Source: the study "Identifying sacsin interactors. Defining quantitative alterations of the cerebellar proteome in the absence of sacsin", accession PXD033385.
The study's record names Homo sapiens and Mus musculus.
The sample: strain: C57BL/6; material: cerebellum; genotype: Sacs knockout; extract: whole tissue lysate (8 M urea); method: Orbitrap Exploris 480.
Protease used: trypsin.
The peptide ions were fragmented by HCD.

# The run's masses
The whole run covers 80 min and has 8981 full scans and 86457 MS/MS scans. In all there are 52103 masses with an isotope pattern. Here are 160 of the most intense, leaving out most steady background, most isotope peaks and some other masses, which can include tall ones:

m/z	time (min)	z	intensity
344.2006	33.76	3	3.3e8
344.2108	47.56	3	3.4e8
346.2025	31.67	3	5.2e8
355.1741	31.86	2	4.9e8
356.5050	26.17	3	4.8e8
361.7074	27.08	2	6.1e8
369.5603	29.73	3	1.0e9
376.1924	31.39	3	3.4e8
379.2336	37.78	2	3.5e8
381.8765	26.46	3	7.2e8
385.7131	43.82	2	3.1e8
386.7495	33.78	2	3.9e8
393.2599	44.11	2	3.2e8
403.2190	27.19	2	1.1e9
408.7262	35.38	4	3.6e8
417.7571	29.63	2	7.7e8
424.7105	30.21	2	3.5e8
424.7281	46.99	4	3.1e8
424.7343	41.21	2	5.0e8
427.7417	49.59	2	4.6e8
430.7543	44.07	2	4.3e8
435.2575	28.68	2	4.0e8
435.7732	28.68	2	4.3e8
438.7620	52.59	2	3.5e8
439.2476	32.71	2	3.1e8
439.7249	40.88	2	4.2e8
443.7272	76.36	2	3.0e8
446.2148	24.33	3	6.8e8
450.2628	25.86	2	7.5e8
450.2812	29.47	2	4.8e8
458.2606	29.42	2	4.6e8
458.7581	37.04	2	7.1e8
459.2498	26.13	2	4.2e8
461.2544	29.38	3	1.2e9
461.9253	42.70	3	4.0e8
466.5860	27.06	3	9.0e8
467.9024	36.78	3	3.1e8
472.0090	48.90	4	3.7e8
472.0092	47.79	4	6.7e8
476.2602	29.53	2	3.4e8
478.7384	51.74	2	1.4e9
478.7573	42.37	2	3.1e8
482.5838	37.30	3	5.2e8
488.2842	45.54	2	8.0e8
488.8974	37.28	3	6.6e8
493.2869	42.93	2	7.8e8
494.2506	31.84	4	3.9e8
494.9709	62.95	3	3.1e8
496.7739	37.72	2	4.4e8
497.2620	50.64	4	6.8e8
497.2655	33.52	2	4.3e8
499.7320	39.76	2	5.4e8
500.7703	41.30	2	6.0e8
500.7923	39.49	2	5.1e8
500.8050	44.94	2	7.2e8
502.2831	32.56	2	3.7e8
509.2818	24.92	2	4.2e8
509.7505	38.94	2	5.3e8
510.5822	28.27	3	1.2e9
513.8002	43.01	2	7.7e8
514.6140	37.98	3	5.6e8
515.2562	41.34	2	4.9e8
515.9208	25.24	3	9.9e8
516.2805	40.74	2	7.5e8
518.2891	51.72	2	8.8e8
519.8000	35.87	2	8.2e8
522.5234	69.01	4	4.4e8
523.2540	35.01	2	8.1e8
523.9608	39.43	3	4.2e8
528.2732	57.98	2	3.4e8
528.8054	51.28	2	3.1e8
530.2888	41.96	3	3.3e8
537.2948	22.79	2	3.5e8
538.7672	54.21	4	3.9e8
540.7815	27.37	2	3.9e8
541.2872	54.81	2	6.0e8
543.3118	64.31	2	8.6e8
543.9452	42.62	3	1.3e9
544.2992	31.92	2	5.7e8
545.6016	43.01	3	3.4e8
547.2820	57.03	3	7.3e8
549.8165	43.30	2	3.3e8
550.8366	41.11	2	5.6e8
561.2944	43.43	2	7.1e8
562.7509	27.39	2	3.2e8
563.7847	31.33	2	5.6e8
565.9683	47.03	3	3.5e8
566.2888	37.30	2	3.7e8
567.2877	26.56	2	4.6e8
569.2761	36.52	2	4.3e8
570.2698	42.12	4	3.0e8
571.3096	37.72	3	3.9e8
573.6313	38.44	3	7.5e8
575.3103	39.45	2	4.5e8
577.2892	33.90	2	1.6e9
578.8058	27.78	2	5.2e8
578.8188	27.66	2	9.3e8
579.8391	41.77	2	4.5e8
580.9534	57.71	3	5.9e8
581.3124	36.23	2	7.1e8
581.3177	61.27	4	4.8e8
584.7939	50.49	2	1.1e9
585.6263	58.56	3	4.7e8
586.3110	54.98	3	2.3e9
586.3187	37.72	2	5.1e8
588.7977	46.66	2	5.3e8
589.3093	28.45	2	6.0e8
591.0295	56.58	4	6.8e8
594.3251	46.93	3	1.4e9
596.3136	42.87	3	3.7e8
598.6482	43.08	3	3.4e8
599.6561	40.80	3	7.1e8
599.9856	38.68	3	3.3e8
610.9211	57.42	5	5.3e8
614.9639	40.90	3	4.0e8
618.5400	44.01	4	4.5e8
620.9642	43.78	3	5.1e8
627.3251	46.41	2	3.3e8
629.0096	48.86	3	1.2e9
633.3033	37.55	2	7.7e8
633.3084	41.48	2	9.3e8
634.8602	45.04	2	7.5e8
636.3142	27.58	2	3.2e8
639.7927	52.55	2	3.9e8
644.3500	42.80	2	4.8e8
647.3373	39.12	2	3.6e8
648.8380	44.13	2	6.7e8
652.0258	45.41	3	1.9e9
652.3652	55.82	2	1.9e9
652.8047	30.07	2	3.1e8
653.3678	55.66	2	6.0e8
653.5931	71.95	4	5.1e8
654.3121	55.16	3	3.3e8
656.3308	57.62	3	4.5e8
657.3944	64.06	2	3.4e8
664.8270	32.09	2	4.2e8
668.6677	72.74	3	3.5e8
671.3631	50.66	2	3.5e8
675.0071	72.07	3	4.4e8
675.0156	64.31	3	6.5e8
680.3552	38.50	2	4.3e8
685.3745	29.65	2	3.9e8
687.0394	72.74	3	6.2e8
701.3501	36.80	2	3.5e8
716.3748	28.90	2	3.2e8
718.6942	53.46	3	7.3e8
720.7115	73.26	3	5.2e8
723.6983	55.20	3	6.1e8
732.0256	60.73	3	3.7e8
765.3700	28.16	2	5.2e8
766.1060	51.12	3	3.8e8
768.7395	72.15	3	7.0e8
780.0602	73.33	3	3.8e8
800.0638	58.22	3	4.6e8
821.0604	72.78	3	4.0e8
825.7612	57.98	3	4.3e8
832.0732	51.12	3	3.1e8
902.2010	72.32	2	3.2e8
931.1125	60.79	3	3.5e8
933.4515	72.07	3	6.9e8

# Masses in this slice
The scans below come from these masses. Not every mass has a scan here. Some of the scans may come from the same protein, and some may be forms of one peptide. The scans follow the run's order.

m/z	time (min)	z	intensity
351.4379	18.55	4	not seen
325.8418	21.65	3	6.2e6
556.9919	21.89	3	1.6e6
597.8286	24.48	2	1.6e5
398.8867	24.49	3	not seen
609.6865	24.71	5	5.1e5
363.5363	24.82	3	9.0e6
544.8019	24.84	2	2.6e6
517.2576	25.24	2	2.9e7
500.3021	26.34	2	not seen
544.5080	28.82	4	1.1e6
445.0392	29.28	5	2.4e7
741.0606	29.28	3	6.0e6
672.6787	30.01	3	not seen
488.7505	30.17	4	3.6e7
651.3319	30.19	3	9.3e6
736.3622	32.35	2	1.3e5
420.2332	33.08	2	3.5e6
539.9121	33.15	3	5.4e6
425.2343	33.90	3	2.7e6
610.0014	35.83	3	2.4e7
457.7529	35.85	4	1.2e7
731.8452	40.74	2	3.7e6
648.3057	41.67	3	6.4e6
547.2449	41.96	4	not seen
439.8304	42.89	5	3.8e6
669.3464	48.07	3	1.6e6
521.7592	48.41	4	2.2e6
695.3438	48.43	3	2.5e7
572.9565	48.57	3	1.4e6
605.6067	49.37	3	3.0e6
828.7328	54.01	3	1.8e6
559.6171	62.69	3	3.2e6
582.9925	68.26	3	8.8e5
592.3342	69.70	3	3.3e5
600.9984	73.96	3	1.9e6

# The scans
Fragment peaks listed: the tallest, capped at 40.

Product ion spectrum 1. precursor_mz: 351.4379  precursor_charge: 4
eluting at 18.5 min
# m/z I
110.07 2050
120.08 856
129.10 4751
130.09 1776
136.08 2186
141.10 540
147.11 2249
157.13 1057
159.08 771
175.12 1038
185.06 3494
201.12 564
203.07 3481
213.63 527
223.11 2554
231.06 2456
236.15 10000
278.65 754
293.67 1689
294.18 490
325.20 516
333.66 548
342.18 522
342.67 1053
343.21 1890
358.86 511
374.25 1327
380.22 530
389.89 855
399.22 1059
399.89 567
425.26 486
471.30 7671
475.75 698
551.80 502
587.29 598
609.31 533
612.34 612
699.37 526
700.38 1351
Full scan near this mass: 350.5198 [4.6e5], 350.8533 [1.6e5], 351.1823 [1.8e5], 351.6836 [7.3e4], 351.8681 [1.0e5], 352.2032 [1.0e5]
Peak assignments:
| m/z | ion |
|---|---|
| 129.10 | y1-H2O |
| 130.09 | y1-NH3 |
| 147.11 | y1 |
| 236.15 | y4 2+ |
| 293.67 | y5 2+ |
| 325.20 | int(APR) |
| 471.30 | y4 |
Ranking:
* KSDAGISSADAPRK [0.60]

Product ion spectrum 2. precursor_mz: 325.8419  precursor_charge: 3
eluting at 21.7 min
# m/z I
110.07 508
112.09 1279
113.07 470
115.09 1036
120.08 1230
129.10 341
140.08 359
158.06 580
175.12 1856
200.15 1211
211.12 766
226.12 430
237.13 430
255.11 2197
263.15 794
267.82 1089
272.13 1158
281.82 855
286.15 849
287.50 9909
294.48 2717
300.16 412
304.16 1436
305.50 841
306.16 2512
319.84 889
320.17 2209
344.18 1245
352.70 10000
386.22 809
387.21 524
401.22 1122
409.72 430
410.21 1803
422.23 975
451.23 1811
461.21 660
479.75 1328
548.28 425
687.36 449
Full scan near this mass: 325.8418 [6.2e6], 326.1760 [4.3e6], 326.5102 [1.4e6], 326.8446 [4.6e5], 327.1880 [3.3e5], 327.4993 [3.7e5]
Peak assignments:
| m/z | ion |
|---|---|
| 112.09 | imm R-NH3 |
| 120.08 | imm F |
| 175.12 | y1 |
| 226.12 | y3 2+ |
| 255.11 | b2-NH3 |
| 263.15 | b4 2+ |
| 272.13 | b2 |
| 286.15 | y2-H2O |
| 304.16 | y2 |
| 319.84 | p-H2O 3+ |
| 320.17 | p-NH3 3+ |
| 344.18 | y5-NH3 2+ |
| 352.70 | y5 2+ |
| 410.21 | y6 2+ |
| 451.23 | y3 |
| 548.28 | y4 |
| 687.36 | y5-NH3 |
Ranking:
* RDRPFER [0.99]

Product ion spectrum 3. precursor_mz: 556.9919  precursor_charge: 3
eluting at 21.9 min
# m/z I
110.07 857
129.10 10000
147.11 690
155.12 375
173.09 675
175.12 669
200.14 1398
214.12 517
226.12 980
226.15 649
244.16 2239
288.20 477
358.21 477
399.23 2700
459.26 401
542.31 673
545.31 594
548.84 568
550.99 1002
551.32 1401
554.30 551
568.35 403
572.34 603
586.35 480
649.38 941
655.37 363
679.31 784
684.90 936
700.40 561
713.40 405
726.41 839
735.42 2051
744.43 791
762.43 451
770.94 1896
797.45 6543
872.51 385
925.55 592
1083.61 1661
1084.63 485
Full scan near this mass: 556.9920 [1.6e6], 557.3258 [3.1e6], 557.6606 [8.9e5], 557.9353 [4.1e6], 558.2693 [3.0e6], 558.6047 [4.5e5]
Peak assignments:
| m/z | ion |
|---|---|
| 129.10 | y1-H2O |
| 147.11 | y1 |
| 173.09 | int(AT) |
| 200.14 | b2 |
| 226.12 | int(PQ) |
| 226.15 | y2-H2O |
| 244.16 | y2 |
| 358.21 | y3 |
| 399.23 | y7 2+ |
| 459.26 | y4 |
| 542.31 | y10 2+ |
| 550.99 | p-H2O 3+ |
| 551.32 | p-NH3 3+ |
| 568.35 | b6-H2O |
| 572.34 | y5 |
| 586.35 | b6 |
| 649.38 | y12 2+ |
| 655.37 | b7-H2O |
| 684.90 | y13 2+ |
| 700.40 | y6 |
| 713.40 | b14 2+ |
| 726.41 | b8-H2O |
| 735.42 | y14 2+ |
| 744.43 | b8 |
| 762.43 | y15-NH3 2+ |
| 770.94 | y15 2+ |
| 797.45 | y7 |
| 872.51 | b9 |
| 925.55 | y8 |
| 1083.61 | y10 |
Ranking:
* KATATISAKPQITNPK [0.99]

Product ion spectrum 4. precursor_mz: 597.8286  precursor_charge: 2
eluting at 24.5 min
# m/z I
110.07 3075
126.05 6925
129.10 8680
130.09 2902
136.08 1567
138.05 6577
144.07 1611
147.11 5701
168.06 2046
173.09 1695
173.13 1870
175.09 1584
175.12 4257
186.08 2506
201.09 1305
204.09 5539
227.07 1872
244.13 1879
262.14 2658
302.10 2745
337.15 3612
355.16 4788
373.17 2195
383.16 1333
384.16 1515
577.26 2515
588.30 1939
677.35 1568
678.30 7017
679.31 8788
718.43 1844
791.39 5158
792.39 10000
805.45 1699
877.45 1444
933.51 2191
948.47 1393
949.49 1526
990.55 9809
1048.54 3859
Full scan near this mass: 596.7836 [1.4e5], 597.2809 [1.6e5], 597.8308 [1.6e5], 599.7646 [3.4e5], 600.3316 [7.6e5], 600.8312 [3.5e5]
Peak assignments:
| m/z | ion |
|---|---|
| 129.10 | y1-H2O |
| 130.09 | y1-NH3 |
| 136.08 | imm Y |
| 147.11 | y1 |
| 244.13 | y2-H2O |
| 262.14 | y2 |
| 373.17 | y3-NH3 |
| 677.35 | y6 |
| 718.43 | b6 |
| 805.45 | b7 |
| 933.51 | b8 |
| 1048.54 | b9 |
Ranking:
* YRVVLSSQDK [0.99]

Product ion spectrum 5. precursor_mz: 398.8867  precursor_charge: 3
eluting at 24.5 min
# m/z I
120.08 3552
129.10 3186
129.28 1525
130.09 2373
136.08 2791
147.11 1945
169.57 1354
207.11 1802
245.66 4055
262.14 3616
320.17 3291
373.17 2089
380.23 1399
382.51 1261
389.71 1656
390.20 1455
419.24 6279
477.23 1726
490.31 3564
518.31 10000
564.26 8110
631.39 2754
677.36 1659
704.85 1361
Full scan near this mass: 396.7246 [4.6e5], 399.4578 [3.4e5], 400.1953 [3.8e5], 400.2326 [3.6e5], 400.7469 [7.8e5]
Same neutral mass as scan 4, in a different charge state and at about the same time. Recurring here: that scan's y1, y2 and y6.
Peak assignments:
| m/z | ion |
|---|---|
| 129.10 | y1-H2O |
| 130.09 | y1-NH3 |
| 136.08 | imm Y |
| 147.11 | y1 |
| 262.14 | y2 |
| 320.17 | b2 |
| 373.17 | y3-NH3 |
| 390.20 | y3 |
| 419.24 | b3 |
| 477.23 | y4 |
| 490.31 | a4 |
| 518.31 | b4 |
| 564.26 | y5 |
| 631.39 | b5 |
| 677.36 | y6 |
Ranking:
* YRVVLSSQDK [0.99]

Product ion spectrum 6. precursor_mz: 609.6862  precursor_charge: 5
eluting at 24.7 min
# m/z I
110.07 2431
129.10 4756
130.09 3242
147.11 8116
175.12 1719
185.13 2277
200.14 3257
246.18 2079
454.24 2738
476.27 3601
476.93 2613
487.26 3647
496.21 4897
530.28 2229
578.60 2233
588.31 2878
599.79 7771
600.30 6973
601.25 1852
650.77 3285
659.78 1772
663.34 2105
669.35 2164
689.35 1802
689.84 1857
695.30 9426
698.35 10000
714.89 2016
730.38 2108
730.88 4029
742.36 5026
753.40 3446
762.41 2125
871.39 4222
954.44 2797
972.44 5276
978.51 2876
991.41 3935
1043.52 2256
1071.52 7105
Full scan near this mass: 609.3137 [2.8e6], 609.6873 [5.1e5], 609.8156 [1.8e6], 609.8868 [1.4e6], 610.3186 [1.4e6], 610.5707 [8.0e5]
Peak assignments:
| m/z | ion |
|---|---|
| 110.07 | imm H |
| 129.10 | y1-H2O |
| 130.09 | y1-NH3 |
| 147.11 | y1 |
| 487.26 | y4-H2O |
| 601.25 | b11-H2O 2+ |
| 650.77 | b12-H2O 2+ |
| 659.78 | b12 2+ |
| 663.34 | y6 |
| 689.35 | y13-H2O 2+ |
| 689.84 | y13-NH3 2+ |
| 695.30 | b13 2+ |
| 698.35 | y13 2+ |
| 762.41 | y7 |
Ranking:
* TM[Oxidation]HGHDHNVSSVAIM[Oxidation]PNGDHIVSASRDK [0.60]

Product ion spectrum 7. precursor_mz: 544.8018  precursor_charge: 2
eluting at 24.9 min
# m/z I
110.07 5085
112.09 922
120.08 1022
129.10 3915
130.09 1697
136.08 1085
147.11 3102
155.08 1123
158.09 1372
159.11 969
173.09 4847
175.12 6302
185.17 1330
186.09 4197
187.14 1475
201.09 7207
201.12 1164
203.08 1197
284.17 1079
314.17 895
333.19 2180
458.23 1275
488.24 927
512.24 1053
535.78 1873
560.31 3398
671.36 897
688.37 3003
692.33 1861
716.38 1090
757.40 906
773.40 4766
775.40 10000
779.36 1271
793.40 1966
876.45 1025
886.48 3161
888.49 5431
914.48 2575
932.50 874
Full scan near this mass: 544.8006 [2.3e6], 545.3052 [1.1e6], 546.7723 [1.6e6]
Peak assignments:
| m/z | ion |
|---|---|
| 112.09 | imm R-NH3 |
| 120.08 | imm F |
| 158.09 | a2 |
| 175.12 | y1 |
| 186.09 | b2 |
| 716.38 | y6-NH3 |
| 773.40 | y7-NH3 |
| 886.48 | y8-NH3 |
| 914.48 | b9 |
Ranking:
* ANLGSRFPAR [0.60]

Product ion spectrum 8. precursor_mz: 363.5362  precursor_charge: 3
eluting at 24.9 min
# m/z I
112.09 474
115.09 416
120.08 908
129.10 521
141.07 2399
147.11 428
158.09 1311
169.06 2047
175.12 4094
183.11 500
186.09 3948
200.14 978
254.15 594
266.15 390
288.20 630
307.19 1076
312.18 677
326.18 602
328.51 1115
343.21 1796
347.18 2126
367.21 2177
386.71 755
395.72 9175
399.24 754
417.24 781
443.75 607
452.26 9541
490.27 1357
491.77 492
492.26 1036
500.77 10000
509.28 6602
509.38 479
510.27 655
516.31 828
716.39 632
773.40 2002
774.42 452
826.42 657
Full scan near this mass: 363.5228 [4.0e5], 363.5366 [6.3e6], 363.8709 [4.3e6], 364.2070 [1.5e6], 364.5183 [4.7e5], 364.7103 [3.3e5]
Peak assignments:
| m/z | ion |
|---|---|
| 112.09 | imm R-NH3 |
| 120.08 | imm F |
| 158.09 | a2 |
| 169.06 | b2-NH3 |
| 175.12 | y1 |
| 186.09 | b2 |
| 326.18 | y3-NH3 |
| 343.21 | y3 |
| 367.21 | y6 2+ |
| 386.71 | y7-H2O 2+ |
| 395.72 | y7 2+ |
| 443.75 | y8-NH3 2+ |
| 452.26 | y8 2+ |
| 490.27 | y4 |
| 500.77 | y9-NH3 2+ |
| 509.28 | y9 2+ |
| 716.39 | y6-NH3 |
| 773.40 | y7-NH3 |
| 826.42 | b8-NH3 |
Ranking:
* ANLGSRFPAR [0.99]

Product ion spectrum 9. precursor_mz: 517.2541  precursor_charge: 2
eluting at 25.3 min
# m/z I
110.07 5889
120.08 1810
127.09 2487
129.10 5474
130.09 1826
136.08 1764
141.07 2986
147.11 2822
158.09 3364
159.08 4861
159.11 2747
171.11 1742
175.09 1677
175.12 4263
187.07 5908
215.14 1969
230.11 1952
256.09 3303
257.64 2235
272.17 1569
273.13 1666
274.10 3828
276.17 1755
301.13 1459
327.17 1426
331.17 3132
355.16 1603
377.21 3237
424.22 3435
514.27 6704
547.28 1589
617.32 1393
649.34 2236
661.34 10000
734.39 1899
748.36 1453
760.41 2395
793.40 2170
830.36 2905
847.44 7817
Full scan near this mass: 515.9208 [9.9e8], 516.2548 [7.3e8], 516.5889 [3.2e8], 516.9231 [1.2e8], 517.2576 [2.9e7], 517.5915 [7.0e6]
Peak assignments:
| m/z | ion |
|---|---|
| 110.07 | imm H |
| 120.08 | imm F |
| 158.09 | y1-NH3 |
| 159.08 | a2 |
| 175.12 | y1 |
| 187.07 | b2 |
| 256.09 | b3-H2O |
| 257.64 | y4 2+ |
| 274.10 | b3 |
| 276.17 | y2 |
| 331.17 | y5 2+ |
| 355.16 | b4-H2O |
| 377.21 | y3 |
| 424.22 | y7 2+ |
| 514.27 | y4 |
| 661.34 | y5 |
| 760.41 | y6 |
| 847.44 | y7 |
Ranking:
* GESVFHTTR [0.99]

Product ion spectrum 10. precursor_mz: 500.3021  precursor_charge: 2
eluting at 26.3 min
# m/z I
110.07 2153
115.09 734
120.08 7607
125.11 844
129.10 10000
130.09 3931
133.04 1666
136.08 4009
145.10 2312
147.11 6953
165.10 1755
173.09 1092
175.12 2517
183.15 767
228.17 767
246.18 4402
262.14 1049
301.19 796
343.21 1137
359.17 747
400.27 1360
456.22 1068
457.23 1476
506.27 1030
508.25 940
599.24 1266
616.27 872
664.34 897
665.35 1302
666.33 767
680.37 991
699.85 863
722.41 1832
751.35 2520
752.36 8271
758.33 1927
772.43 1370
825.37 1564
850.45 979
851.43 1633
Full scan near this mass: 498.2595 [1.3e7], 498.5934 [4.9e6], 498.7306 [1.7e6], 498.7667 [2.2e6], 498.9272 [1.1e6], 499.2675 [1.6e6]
Peak assignments:
| m/z | ion |
|---|---|
| 110.07 | imm H |
| 120.08 | imm F |
| 129.10 | y1-H2O |
| 130.09 | y1-NH3 |
| 147.11 | y1 |
| 228.17 | b2 |
| 262.14 | y2 |
| 772.43 | y6 |
Ranking:
* KVFHILDK [0.90]

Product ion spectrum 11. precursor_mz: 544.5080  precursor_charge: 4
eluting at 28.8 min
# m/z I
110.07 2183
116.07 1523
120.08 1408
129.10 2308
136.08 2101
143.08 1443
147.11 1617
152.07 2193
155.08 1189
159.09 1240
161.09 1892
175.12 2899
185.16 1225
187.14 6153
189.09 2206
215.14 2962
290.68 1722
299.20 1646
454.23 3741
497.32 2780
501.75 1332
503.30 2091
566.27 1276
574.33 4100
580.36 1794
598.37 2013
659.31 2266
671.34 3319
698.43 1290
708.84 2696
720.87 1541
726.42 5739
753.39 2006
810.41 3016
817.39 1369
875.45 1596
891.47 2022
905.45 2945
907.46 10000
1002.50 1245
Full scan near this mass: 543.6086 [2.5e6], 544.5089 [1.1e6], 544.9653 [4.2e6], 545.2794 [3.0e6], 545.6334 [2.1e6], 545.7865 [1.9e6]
Peak assignments:
| m/z | ion |
|---|---|
| 110.07 | imm H |
| 120.08 | imm F |
| 136.08 | imm Y |
| 159.09 | imm W |
| 175.12 | y1 |
Ranking:
* WHQNGFYSHQALHAWHR [0.60]

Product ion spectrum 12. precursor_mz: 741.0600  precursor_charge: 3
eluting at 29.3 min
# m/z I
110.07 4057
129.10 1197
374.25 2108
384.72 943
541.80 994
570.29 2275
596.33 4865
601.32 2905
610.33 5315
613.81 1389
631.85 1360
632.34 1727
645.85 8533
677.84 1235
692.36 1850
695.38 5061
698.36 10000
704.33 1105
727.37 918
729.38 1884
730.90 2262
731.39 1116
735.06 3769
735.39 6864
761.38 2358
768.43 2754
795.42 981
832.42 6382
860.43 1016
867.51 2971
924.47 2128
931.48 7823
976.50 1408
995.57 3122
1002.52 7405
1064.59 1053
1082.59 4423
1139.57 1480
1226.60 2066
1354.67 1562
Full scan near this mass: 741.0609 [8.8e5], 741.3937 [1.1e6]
Peak assignments:
| m/z | ion |
|---|---|
| 110.07 | imm H |
| 129.10 | y1-H2O |
| 374.25 | y3 |
| 384.72 | b7 2+ |
| 541.80 | b10 2+ |
| 570.29 | y10 2+ |
| 601.32 | b11-H2O 2+ |
| 610.33 | b11 2+ |
| 613.81 | y11 2+ |
| 632.34 | y5 |
| 645.85 | b12 2+ |
| 677.84 | y12 2+ |
| 695.38 | b13 2+ |
| 727.37 | y13 2+ |
| 730.90 | b14 2+ |
| 735.06 | p-H2O 3+ |
| 735.39 | p-NH3 3+ |
| 761.38 | y6 |
| 768.43 | b7 |
| 795.42 | b15 2+ |
| 832.42 | y7 |
| 867.51 | b8 |
| 924.47 | b17 2+ |
| 931.48 | y8 |
| 976.50 | y18 2+ |
| 995.57 | b9 |
| 1002.52 | y9 |
| 1064.59 | b10-H2O |
| 1082.59 | b10 |
| 1139.57 | y10 |
| 1226.60 | y11 |
| 1354.67 | y12 |
Ranking:
* LRGIEQAVQSHAVAEEEARK [0.99]

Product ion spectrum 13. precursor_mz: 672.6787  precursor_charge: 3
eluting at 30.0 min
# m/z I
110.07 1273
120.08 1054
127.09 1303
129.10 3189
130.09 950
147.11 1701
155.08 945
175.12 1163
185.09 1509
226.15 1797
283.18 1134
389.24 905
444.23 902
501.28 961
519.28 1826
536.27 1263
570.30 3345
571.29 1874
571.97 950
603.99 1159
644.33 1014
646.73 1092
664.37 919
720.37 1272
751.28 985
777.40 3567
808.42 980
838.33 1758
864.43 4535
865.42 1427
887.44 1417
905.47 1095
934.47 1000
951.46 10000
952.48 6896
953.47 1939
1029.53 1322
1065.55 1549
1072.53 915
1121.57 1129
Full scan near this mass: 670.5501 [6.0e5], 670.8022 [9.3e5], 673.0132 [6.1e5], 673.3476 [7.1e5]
Peak assignments:
| m/z | ion |
|---|---|
| 127.09 | a2 |
| 129.10 | y1-H2O |
| 130.09 | y1-NH3 |
| 147.11 | y1 |
| 155.08 | b2 |
| 226.15 | int(PK) |
| 283.18 | b3 |
| 389.24 | y3 |
| 664.37 | b8 |
| 720.37 | y6 |
| 777.40 | y7 |
| 808.42 | b10 |
| 864.43 | y8 |
| 934.47 | b12-H2O |
| 951.46 | y9 |
| 952.48 | b12 |
| 1065.55 | b13 |
| 1121.57 | y11 |
Ranking:
* GPKPGGLGSGSGISSGTETLEK [0.99]

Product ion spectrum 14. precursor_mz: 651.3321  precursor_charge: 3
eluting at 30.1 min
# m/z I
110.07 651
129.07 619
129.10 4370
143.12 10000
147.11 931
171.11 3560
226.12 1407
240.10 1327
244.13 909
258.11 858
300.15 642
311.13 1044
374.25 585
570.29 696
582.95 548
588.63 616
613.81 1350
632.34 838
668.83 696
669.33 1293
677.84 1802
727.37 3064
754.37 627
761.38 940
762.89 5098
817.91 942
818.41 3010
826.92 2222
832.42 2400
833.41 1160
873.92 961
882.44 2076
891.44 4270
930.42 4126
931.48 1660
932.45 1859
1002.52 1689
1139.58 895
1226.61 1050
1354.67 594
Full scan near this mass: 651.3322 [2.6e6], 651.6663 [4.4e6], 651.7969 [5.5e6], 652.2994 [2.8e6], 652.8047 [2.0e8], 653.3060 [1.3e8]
Compared with scan 12, the neutral mass is about 269.18 Da lighter. Shared peaks include scan 12's y9, y10, y10 2+, y11, y11 2+, y12, y12 2+ and y13 2+.
Peak assignments:
| m/z | ion |
|---|---|
| 110.07 | imm H |
| 129.10 | y1-H2O |
| 143.12 | a2 |
| 147.11 | y1 |
| 171.11 | b2 |
| 240.10 | int(EQ-H2O) |
| 258.11 | int(EQ) |
| 300.15 | b3 |
| 374.25 | y3 |
| 570.29 | y10 2+ |
| 613.81 | y11 2+ |
| 632.34 | y5 |
| 668.83 | y12-H2O 2+ |
| 669.33 | y12-NH3 2+ |
| 677.84 | y12 2+ |
| 727.37 | y13 2+ |
| 754.37 | y14-NH3 2+ |
| 761.38 | y6 |
| 762.89 | y14 2+ |
| 817.91 | y15-H2O 2+ |
| 818.41 | y15-NH3 2+ |
| 826.92 | y15 2+ |
| 832.42 | y7 |
| 882.44 | y16-H2O 2+ |
| 891.44 | y16 2+ |
| 931.48 | y8 |
| 932.45 | b9-H2O |
| 1002.52 | y9 |
| 1139.58 | y10 |
| 1226.61 | y11 |
| 1354.67 | y12 |
Ranking:
* GIEQAVQSHAVAEEEARK [0.99]

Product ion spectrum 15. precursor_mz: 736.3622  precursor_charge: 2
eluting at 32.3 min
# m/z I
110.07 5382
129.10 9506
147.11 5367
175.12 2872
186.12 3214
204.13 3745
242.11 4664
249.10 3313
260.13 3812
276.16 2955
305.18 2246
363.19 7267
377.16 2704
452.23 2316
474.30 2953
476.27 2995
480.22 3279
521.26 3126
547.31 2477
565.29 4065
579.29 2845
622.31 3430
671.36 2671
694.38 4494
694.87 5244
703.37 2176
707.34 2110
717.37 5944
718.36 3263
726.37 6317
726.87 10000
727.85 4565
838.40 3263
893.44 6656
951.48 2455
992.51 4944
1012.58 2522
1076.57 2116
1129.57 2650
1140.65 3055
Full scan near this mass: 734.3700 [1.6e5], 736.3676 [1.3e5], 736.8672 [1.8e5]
Peak assignments:
| m/z | ion |
|---|---|
| 110.07 | imm H |
| 129.10 | y1-H2O |
| 147.11 | y1 |
| 186.12 | y2-H2O |
| 204.13 | y2 |
| 305.18 | y3 |
| 452.23 | a4 |
| 480.22 | b4 |
| 521.26 | y5 |
| 565.29 | y10 2+ |
| 579.29 | b5 |
| 622.31 | y11 2+ |
| 727.85 | p-NH3 2+ |
| 838.40 | b7 |
| 893.44 | y8 |
| 951.48 | b8 |
| 992.51 | y9 |
| 1129.57 | y10 |
Ranking:
* DLNHVC[Carbamidomethyl]VISETGK [0.99]

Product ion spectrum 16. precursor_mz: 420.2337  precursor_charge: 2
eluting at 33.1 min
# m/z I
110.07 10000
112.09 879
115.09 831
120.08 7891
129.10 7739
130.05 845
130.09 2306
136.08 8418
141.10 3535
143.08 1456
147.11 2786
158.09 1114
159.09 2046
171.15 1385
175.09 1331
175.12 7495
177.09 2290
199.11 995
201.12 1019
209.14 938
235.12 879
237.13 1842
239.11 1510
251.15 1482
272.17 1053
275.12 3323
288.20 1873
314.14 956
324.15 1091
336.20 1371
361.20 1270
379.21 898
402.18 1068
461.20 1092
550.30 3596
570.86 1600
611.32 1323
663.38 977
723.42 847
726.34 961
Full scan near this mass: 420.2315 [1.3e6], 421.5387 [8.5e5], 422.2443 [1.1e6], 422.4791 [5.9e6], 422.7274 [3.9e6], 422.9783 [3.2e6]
Peak assignments:
| m/z | ion |
|---|---|
| 110.07 | imm H |
| 177.09 | y2 |
| 209.14 | a2 |
| 237.13 | b2 |
| 336.20 | b3 |
| 550.30 | b5 |
| 663.38 | b6 |
Ranking:
* HVVVDLSA [0.95]

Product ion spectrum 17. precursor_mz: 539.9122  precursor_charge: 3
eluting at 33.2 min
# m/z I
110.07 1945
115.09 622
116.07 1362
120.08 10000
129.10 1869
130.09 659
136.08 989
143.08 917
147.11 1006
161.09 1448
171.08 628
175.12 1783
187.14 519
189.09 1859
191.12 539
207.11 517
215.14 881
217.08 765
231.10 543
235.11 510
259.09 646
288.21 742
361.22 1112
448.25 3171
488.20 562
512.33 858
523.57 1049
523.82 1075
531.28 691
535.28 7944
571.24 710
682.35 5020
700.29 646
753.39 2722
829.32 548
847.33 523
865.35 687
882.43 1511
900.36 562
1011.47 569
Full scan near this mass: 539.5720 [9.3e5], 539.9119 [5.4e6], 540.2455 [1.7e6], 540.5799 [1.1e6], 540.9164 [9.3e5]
Peak assignments:
| m/z | ion |
|---|---|
| 120.08 | imm F |
| 161.09 | a2 |
| 171.08 | b2-H2O |
| 175.12 | y1 |
| 189.09 | b2 |
| 207.11 | int(FS-CO) |
| 217.08 | int(SE) |
| 231.10 | int(ET) |
| 235.11 | int(FS) |
| 259.09 | int(EE) |
| 361.22 | y3 |
| 448.25 | y4 |
| 488.20 | b5-H2O |
| 535.28 | y5 |
| 682.35 | y6 |
| 753.39 | y7 |
| 847.33 | b8-H2O |
| 865.35 | b8 |
| 882.43 | y8 |
| 1011.47 | y9 |
Ranking:
* STSETTEEAFSSSVR [0.99]

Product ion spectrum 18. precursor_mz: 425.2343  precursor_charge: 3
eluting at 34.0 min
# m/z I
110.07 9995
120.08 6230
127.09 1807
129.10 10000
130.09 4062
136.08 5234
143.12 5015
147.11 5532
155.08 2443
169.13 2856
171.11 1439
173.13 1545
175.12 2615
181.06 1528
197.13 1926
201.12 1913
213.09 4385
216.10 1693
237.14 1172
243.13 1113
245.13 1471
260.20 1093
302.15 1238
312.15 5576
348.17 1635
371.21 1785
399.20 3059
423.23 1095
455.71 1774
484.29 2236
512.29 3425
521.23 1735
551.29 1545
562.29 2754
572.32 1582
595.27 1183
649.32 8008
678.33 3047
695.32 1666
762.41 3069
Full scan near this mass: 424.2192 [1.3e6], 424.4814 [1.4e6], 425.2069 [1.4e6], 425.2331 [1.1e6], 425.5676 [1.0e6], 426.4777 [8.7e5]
Peak assignments:
| m/z | ion |
|---|---|
| 120.08 | imm F |
| 127.09 | a2 |
| 129.10 | y1-H2O |
| 130.09 | y1-NH3 |
| 147.11 | y1 |
| 155.08 | b2 |
| 302.15 | int(GPF) |
| 371.21 | a4 |
| 399.20 | b4 |
| 484.29 | a5 |
| 512.29 | b5 |
| 562.29 | y5 |
| 649.32 | y6 |
| 762.41 | y7 |
Ranking:
* PGPFLLSGSRDK [0.99]

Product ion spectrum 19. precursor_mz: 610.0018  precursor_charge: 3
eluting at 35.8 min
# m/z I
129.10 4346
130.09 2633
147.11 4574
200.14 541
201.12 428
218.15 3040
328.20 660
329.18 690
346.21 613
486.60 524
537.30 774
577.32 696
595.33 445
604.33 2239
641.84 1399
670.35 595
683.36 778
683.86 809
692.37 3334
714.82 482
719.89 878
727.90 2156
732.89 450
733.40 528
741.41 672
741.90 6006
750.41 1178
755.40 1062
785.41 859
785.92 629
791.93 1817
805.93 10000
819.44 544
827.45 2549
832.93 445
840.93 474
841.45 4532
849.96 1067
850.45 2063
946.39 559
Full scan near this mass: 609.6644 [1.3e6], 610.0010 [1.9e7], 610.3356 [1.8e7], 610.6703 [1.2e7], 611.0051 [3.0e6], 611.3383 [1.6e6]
Peak assignments:
| m/z | ion |
|---|---|
| 129.10 | y1-H2O |
| 130.09 | y1-NH3 |
| 147.11 | y1 |
| 200.14 | y2-H2O |
| 201.12 | y2-NH3 |
| 218.15 | y2 |
| 328.20 | y3-H2O |
| 329.18 | y3-NH3 |
| 346.21 | y3 |
| 486.60 | y12 3+ |
| 537.30 | y9 2+ |
| 577.32 | b9 2+ |
| 604.33 | p-NH3 3+ |
| 641.84 | b10 2+ |
| 683.36 | b11-H2O 2+ |
| 683.86 | b11-H2O 2+ iso1 |
| 692.37 | b11 2+ |
| 732.89 | b12-H2O 2+ |
| 733.40 | b12-H2O 2+ iso1 |
| 741.90 | b12 2+ |
| 755.40 | b6 |
| 785.41 | y13-NH3 2+ |
| 805.93 | b13 2+ |
| 832.93 | b14-NH3 2+ |
| 841.45 | b14 2+ |
Ranking:
* LQERLDRLEETVQAK [0.99]

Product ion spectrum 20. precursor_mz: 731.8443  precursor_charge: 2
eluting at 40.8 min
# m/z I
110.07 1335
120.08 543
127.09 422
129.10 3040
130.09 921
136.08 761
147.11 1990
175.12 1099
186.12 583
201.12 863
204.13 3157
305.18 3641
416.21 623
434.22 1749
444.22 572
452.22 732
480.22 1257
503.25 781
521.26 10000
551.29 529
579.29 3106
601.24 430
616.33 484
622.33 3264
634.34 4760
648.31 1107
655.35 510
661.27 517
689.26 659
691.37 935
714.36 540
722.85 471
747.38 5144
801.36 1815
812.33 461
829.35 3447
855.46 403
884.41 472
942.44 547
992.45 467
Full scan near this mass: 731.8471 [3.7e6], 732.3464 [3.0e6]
Relative to scan 15, the neutral mass is about 9.04 Da lighter. Shared peaks include that scan's b4, b5, y1, y2, y3 and y5. Shifted by that mass: scan 15's b7 to 829.35, b8 to 942.44, y8 to 884.41.
Peak assignments:
| m/z | ion |
|---|---|
| 110.07 | imm H |
| 129.10 | y1-H2O |
| 130.09 | y1-NH3 |
| 147.11 | y1 |
| 186.12 | y2-H2O |
| 201.12 | a2 |
| 204.13 | y2 |
| 305.18 | y3 |
| 416.21 | y4-H2O |
| 434.22 | y4 |
| 452.22 | a4 |
| 480.22 | b4 |
| 503.25 | y5-H2O |
| 521.26 | y5 |
| 551.29 | a5 |
| 579.29 | b5 |
| 616.33 | y6-H2O |
| 634.34 | y6 |
| 801.36 | a7 |
| 812.33 | b7-NH3 |
| 829.35 | b7 |
| 884.41 | y8 |
| 942.44 | b8 |
Ranking:
* DLNHVC[Trioxidation]VISETGK [0.90]

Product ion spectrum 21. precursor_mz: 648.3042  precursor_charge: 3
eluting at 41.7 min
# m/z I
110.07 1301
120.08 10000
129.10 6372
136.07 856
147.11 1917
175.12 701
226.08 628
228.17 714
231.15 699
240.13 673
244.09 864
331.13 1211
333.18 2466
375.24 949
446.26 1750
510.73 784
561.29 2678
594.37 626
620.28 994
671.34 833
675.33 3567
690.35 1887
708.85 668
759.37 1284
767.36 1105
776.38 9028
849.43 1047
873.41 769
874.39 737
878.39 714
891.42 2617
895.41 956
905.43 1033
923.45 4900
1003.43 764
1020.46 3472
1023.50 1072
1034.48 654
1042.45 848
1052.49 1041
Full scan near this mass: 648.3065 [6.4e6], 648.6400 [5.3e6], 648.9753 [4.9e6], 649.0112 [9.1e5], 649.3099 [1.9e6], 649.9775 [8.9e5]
Peak assignments:
| m/z | ion |
|---|---|
| 120.08 | imm F |
| 129.10 | y1-H2O |
| 147.11 | y1 |
| 226.08 | int(NE-H2O) |
| 228.17 | b2 |
| 244.09 | int(NE) |
| 331.13 | int(ESN) |
| 333.18 | y3 |
| 375.24 | b3 |
| 446.26 | y4 |
| 510.73 | b9 2+ |
| 561.29 | b5 |
| 675.33 | y6 |
| 690.35 | b6 |
| 759.37 | b7-H2O |
| 776.38 | y7 |
| 873.41 | b8-H2O |
| 874.39 | b8-NH3 |
| 891.42 | b8 |
| 905.43 | y8-H2O |
| 923.45 | y8 |
| 1003.43 | b9-NH3 |
| 1020.46 | b9 |
| 1034.48 | y9-H2O |
| 1052.49 | y9 |
Ranking:
* KVFGEESNEFTNDLGEK [0.99]

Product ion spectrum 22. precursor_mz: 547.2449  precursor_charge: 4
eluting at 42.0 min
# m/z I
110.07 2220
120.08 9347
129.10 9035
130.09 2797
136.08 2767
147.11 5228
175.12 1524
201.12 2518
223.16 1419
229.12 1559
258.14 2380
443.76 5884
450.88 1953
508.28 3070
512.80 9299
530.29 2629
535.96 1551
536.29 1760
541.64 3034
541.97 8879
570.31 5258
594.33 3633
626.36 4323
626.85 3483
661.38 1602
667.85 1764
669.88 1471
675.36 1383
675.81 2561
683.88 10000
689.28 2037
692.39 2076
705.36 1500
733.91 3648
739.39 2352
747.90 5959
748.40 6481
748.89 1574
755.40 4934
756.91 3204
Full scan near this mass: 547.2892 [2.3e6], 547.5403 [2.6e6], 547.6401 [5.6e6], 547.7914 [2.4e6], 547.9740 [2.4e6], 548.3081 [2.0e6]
Peak assignments:
| m/z | ion |
|---|---|
| 110.07 | imm H |
| 120.08 | imm F |
| 129.10 | y1-H2O |
| 130.09 | y1-NH3 |
| 147.11 | y1 |
| 201.12 | y2-NH3 |
| 450.88 | y12 3+ |
| 675.81 | y12 2+ |
| 689.28 | b6 |
Ranking:
* FPAEDEFPDLSSHNNHMAK [0.50]
* FPAEDEFPDLSAHNNHM[Oxidation]AK [0.05]

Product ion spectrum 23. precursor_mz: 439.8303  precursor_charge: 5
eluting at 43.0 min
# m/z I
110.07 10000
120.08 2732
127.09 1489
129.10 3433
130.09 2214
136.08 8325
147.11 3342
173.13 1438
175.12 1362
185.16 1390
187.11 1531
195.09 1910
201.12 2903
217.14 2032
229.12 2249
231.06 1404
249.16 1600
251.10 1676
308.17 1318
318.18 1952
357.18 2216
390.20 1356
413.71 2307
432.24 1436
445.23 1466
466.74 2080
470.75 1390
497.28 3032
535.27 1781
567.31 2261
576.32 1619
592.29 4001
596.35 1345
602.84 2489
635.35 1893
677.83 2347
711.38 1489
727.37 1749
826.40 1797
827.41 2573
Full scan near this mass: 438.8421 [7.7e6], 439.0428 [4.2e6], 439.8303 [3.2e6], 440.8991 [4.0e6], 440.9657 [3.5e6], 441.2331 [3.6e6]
Peak assignments:
| m/z | ion |
|---|---|
| 110.07 | imm H |
| 120.08 | imm F |
| 136.08 | imm Y |
| 173.13 | int(SL-CO) |
| 175.12 | y1 |
| 195.09 | b2 |
| 201.12 | int(SL) |
| 308.17 | b3 |
| 357.18 | y7 3+ |
| 390.20 | y8 3+ |
| 445.23 | b4 |
| 466.74 | y6 2+ |
| 535.27 | y7 2+ |
| 677.83 | y10 2+ |
| 727.37 | y11 2+ |
Ranking:
* HGIHPSLVADVHQYFYRR [0.99]

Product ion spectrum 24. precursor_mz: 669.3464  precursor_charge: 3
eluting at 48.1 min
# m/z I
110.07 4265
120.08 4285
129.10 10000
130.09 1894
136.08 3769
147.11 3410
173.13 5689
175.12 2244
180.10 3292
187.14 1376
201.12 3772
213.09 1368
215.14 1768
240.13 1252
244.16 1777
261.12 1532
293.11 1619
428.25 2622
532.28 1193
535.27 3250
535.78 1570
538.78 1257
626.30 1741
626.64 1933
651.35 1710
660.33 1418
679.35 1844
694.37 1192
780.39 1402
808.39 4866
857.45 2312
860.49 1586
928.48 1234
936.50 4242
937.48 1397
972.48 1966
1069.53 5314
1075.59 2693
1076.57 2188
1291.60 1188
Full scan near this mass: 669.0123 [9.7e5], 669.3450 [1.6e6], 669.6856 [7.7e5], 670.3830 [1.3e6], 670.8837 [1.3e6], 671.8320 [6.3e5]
Peak assignments:
| m/z | ion |
|---|---|
| 120.08 | imm F |
| 129.10 | y1-H2O |
| 130.09 | y1-NH3 |
| 136.08 | imm Y |
| 147.11 | y1 |
| 532.28 | b4 |
| 535.27 | y8 2+ |
| 679.35 | b5 |
| 808.39 | b6 |
| 857.45 | y6 |
| 936.50 | b7 |
| 972.48 | y7 |
| 1069.53 | y8 |
Ranking:
* RLDFFEKPDYDYLRK picked at isotope +1 [0.99]

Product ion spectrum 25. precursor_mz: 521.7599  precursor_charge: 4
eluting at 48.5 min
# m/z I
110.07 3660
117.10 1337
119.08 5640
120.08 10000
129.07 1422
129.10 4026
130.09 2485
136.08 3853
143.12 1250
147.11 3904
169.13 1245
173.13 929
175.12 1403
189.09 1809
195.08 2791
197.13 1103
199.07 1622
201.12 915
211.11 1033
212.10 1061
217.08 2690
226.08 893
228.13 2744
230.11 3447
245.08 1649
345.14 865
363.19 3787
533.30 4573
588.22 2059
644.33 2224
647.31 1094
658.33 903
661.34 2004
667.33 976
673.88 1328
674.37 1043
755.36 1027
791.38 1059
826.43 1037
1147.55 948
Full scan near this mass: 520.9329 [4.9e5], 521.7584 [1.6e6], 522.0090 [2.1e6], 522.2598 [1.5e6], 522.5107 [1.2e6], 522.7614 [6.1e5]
Peak assignments:
| m/z | ion |
|---|---|
| 120.08 | imm F |
| 129.10 | y1-H2O |
| 130.09 | y1-NH3 |
| 136.08 | imm Y |
| 147.11 | y1 |
| 173.13 | int(LS-CO) |
| 189.09 | int(SE-CO) |
| 199.07 | int(SE-H2O) |
| 201.12 | int(LS) |
| 211.11 | b2-NH3 |
| 217.08 | int(SE) |
| 228.13 | b2 |
| 363.19 | y3 |
| 533.30 | y5 |
| 644.33 | y6-NH3 |
| 661.34 | y6 |
| 791.38 | y13-H2O 2+ |
| 1147.55 | b9 |
Ranking:
* VQEQELKYEFEQGLSEK [0.90]

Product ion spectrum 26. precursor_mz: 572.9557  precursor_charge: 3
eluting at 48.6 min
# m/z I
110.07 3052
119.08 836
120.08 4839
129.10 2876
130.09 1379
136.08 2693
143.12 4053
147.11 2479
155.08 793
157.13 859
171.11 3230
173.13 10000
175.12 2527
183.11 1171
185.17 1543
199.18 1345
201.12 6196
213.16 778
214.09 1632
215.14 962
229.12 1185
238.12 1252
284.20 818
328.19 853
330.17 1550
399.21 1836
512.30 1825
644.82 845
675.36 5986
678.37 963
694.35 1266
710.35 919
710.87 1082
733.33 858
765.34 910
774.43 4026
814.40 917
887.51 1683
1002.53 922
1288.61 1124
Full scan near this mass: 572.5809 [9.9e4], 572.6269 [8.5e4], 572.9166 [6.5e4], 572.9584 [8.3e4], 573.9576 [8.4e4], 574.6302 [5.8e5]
Peak assignments:
| m/z | ion |
|---|---|
| 110.07 | imm H |
| 136.08 | imm Y |
| 173.13 | a2 |
| 175.12 | y1 |
| 183.11 | b2-H2O |
| 185.17 | int(LV-CO) |
| 201.12 | b2 |
| 213.16 | int(LV) |
| 229.12 | int(EV) |
| 328.19 | int(DLV) |
| 330.17 | b3 |
| 399.21 | y3 |
| 512.30 | y4 |
| 644.82 | y11 2+ |
| 675.36 | y5 |
| 694.35 | y12 2+ |
| 774.43 | y6 |
| 887.51 | y7 |
| 1002.53 | y8 |
| 1288.61 | y11 |
Ranking:
* SLEVGDNDLVYISHR [0.99]

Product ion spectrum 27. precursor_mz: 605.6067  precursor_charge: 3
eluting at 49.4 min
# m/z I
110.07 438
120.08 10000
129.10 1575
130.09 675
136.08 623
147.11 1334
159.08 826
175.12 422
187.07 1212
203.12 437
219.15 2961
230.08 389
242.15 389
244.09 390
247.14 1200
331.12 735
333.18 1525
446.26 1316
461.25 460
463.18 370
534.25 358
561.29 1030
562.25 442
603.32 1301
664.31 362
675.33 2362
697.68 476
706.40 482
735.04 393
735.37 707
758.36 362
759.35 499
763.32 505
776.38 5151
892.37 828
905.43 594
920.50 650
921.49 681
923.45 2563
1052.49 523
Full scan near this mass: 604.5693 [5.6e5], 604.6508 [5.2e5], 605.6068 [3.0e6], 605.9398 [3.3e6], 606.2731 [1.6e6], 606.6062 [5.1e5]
Compared with scan 21, the neutral mass is about 128.09 Da lighter. Shared peaks include that scan's y1, y3, y4, y6, y7, y8 and y9. Shifted by that mass: scan 21's b3 to 247.14 (b2 here), b6 to 562.25 (b5 here), b8 to 763.32 (b7 here), b9 to 892.37 (b8 here).
Peak assignments:
| m/z | ion |
|---|---|
| 120.08 | imm F |
| 129.10 | y1-H2O |
| 130.09 | y1-NH3 |
| 147.11 | y1 |
| 159.08 | int(GE-CO) |
| 187.07 | int(GE) |
| 219.15 | a2 |
| 230.08 | int(ND) |
| 244.09 | int(NE) |
| 247.14 | b2 |
| 331.12 | int(ESN) |
| 333.18 | y3 |
| 446.26 | y4 |
| 463.18 | int(FGEE) |
| 534.25 | a5 |
| 561.29 | y5 |
| 562.25 | b5 |
| 675.33 | y6 |
| 759.35 | y7-NH3 |
| 763.32 | b7 |
| 776.38 | y7 |
| 892.37 | b8 |
| 905.43 | y8-H2O |
| 923.45 | y8 |
| 1052.49 | y9 |
Ranking:
* VFGEESNEFTNDLGEK [0.99]

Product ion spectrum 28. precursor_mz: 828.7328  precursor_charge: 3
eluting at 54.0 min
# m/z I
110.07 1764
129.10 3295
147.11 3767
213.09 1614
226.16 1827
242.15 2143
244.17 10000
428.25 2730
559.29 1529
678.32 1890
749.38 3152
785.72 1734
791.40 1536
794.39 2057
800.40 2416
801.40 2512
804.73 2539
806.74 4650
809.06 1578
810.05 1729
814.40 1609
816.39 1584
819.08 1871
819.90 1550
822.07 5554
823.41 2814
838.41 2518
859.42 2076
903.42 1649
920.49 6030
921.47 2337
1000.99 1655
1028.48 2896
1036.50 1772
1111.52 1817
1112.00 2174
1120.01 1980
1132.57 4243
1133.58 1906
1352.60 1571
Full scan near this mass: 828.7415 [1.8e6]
Peak assignments:
| m/z | ion |
|---|---|
| 129.10 | y1-H2O |
| 147.11 | y1 |
| 678.32 | b6 |
| 791.40 | b7 |
| 903.42 | y16 2+ |
| 920.49 | y7 |
| 1132.57 | y9 |
Ranking:
* TRTATM[Oxidation]LC[Carbamidomethyl]AASGNPDPEITWFK picked at isotope +1 [0.55]

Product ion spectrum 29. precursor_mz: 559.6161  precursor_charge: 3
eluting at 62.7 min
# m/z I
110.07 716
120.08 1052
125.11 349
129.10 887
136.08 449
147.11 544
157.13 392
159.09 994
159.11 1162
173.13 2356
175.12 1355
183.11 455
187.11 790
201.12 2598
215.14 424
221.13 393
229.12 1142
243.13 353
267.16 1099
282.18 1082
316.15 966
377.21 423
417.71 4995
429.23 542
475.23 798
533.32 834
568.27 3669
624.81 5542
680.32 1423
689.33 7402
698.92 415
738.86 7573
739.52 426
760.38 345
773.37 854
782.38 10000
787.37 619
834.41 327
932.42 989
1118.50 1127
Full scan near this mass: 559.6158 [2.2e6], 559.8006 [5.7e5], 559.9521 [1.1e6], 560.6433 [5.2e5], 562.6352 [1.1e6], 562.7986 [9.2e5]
Peak assignments:
| m/z | ion |
|---|---|
| 159.09 | imm W |
| 159.11 | int(SV-CO) |
| 173.13 | a2 |
| 175.12 | y1 |
| 183.11 | b2-H2O |
| 187.11 | int(SV) |
| 201.12 | b2 |
| 215.14 | int(EI-CO) |
| 229.12 | int(VE) |
| 243.13 | int(EI) |
| 267.16 | y4 2+ |
| 282.18 | b3-H2O |
| 316.15 | int(SVE) |
| 377.21 | y3 |
| 417.71 | y6 2+ |
| 429.23 | b4 |
| 475.23 | y7 2+ |
| 533.32 | y4 |
| 568.27 | y8 2+ |
| 624.81 | y9 2+ |
| 680.32 | y10-H2O 2+ |
| 689.33 | y10 2+ |
| 738.86 | y11 2+ |
| 773.37 | y12-H2O 2+ |
| 782.38 | y12 2+ |
| 932.42 | y7-NH3 |
| 1118.50 | y8-NH3 |
Ranking:
* LSVEIWDWDRTTR [0.99]

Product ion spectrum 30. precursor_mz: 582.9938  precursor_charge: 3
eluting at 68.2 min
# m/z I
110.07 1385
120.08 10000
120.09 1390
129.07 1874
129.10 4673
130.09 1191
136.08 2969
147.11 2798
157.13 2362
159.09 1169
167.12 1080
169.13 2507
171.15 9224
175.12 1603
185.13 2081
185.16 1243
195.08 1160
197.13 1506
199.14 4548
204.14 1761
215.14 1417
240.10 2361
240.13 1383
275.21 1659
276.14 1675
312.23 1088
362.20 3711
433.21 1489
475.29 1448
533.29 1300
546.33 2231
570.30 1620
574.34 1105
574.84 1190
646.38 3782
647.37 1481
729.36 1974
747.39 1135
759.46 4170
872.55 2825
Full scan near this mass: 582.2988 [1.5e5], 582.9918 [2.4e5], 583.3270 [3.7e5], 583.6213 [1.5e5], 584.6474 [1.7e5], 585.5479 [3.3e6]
Peak assignments:
| m/z | ion |
|---|---|
| 120.08 | imm F |
| 129.10 | y1-H2O |
| 130.09 | y1-NH3 |
| 147.11 | y1 |
| 240.10 | b2-NH3 |
| 275.21 | y2 |
| 533.29 | y4 |
| 574.34 | y9 2+ |
| 574.84 | y9 2+ iso1 |
| 646.38 | y5 |
| 729.36 | b6-H2O |
| 759.46 | y6 |
| 872.55 | y7 |
Ranking:
* QQETLFQLLIEEKK [0.99]

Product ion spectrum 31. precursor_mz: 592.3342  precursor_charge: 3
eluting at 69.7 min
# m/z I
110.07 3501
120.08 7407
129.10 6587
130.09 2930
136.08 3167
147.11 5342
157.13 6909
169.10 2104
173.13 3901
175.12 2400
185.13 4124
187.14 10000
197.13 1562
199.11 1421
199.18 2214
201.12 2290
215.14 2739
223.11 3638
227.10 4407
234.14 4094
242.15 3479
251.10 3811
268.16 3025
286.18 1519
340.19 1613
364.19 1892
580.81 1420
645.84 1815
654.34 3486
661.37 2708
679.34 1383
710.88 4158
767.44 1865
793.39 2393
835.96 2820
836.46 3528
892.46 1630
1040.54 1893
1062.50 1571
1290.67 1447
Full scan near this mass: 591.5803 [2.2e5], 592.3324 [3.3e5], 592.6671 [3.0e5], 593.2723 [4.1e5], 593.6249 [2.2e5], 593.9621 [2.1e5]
Peak assignments:
| m/z | ion |
|---|---|
| 120.08 | imm F |
| 129.10 | y1-H2O |
| 130.09 | y1-NH3 |
| 147.11 | y1 |
| 242.15 | b3 |
| 580.81 | y10 2+ |
| 645.84 | y11-NH3 2+ |
| 654.34 | y11 2+ |
| 710.88 | y12 2+ |
| 767.44 | y13 2+ |
| 1290.67 | y11-NH3 |
Ranking:
* AGLILFGNDDRMLLVK [0.90]

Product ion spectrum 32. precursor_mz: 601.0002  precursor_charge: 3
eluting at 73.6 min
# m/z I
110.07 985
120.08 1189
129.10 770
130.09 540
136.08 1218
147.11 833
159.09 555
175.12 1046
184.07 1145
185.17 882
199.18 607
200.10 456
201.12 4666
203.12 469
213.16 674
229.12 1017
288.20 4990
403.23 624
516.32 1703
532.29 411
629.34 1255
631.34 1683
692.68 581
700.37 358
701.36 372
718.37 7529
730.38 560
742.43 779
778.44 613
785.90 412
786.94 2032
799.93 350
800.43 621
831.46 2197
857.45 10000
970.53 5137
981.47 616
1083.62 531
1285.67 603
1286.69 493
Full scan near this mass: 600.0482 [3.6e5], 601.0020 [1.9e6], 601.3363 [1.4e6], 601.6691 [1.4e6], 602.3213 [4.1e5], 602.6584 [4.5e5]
Peak assignments:
| m/z | ion |
|---|---|
| 120.08 | imm F |
| 175.12 | y1 |
| 201.12 | a2 |
| 229.12 | b2 |
| 288.20 | y2 |
| 403.23 | y3 |
| 516.32 | y4 |
| 532.29 | b4 |
| 629.34 | b5 |
| 631.34 | y5 |
| 700.37 | y6-H2O |
| 718.37 | y6 |
| 742.43 | b6 |
| 786.94 | y13 2+ |
| 831.46 | y7 |
| 857.45 | b7 |
| 970.53 | b8 |
| 1083.62 | b9 |
| 1285.67 | b11 |
Ranking:
* DIFRPLDILSDLDLR [0.99]

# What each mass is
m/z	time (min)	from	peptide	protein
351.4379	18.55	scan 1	KSDAGISSADAPRK (uncertain)	Lingo1, if the peptide is right
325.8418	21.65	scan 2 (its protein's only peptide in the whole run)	RDRPFER	Sdcbp (rests on one peptide)
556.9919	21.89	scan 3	KATATISAKPQITNPK	Wbp11
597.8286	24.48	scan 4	YRVVLSSQDK	Nomo1
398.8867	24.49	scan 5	YRVVLSSQDK	Nomo1
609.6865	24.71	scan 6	TM[Oxidation]HGHDHNVSSVAIM[Oxidation]PNGDHIVSASRDK (uncertain)	Pafah1b1, if the peptide is right
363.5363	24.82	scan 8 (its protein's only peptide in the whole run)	ANLGSRFPAR	Hdgf (rests on one peptide)
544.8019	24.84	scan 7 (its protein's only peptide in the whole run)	ANLGSRFPAR (uncertain)	Hdgf, if the peptide is right (rests on one peptide)
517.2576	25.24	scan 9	GESVFHTTR	Ndufa13
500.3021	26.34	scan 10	KVFHILDK	Pvalb
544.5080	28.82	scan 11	WHQNGFYSHQALHAWHR (uncertain)	Lgi3, if the peptide is right
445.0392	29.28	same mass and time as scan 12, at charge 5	LRGIEQAVQSHAVAEEEARK	Immt
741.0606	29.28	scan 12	LRGIEQAVQSHAVAEEEARK	Immt
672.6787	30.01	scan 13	GPKPGGLGSGSGISSGTETLEK	Otud7b
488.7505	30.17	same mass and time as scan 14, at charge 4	GIEQAVQSHAVAEEEARK	Immt
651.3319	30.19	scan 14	GIEQAVQSHAVAEEEARK	Immt
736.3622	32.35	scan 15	DLNHVC[Carbamidomethyl]VISETGK	Hprt1
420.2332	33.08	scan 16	HVVVDLSA	Lgi3
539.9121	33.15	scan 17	STSETTEEAFSSSVR	Immt
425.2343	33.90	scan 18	PGPFLLSGSRDK	Pafah1b1
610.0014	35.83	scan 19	LQERLDRLEETVQAK	Coro1a
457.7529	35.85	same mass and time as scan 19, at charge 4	LQERLDRLEETVQAK	Coro1a
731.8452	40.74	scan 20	DLNHVC[Trioxidation]VISETGK	Hprt1
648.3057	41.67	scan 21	KVFGEESNEFTNDLGEK	Inpp1
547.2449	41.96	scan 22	FPAEDEFPDLSSHNNHMAK (uncertain)	Ckb, if the peptide is right
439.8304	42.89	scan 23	HGIHPSLVADVHQYFYRR	Vcpip1
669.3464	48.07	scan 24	RLDFFEKPDYDYLRK picked at isotope +1	Csnk1g3 (or a close relative)
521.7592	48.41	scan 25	VQEQELKYEFEQGLSEK	Immt
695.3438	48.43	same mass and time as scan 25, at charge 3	VQEQELKYEFEQGLSEK	Immt
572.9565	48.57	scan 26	SLEVGDNDLVYISHR	Lingo1 (or a close relative)
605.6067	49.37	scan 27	VFGEESNEFTNDLGEK	Inpp1
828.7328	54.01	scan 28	TRTATM[Oxidation]LC[Carbamidomethyl]AASGNPDPEITWFK picked at isotope +1 (uncertain)	Ptprs (or a close relative), if the peptide is right
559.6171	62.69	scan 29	LSVEIWDWDRTTR	PRKCA
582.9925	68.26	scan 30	QQETLFQLLIEEKK	Inpp1
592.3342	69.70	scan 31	AGLILFGNDDRMLLVK	Aldh1l1
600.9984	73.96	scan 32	DIFRPLDILSDLDLR	Lgi3

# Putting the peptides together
- Scans 12, 14, 17 and 25: 4 peptides of MICOS complex subunit Mic60 (Immt, Q8CAQ8). These scans cover residues 180-194, 499-515 and 545-564 of its 757 residues.
- Scans 16 and 32: 2 peptides of Leucine-rich repeat LGI family member 3 (Lgi3, Q8K406). These scans cover residues 154-168 and 541-548 of its 548 residues. Scan 11 may belong here too.
- Scans 21, 27 and 30: 3 peptides of Inositol polyphosphate 1-phosphatase (Inpp1, P49442). These scans cover residues 24-37 and 75-91 of its 396 residues.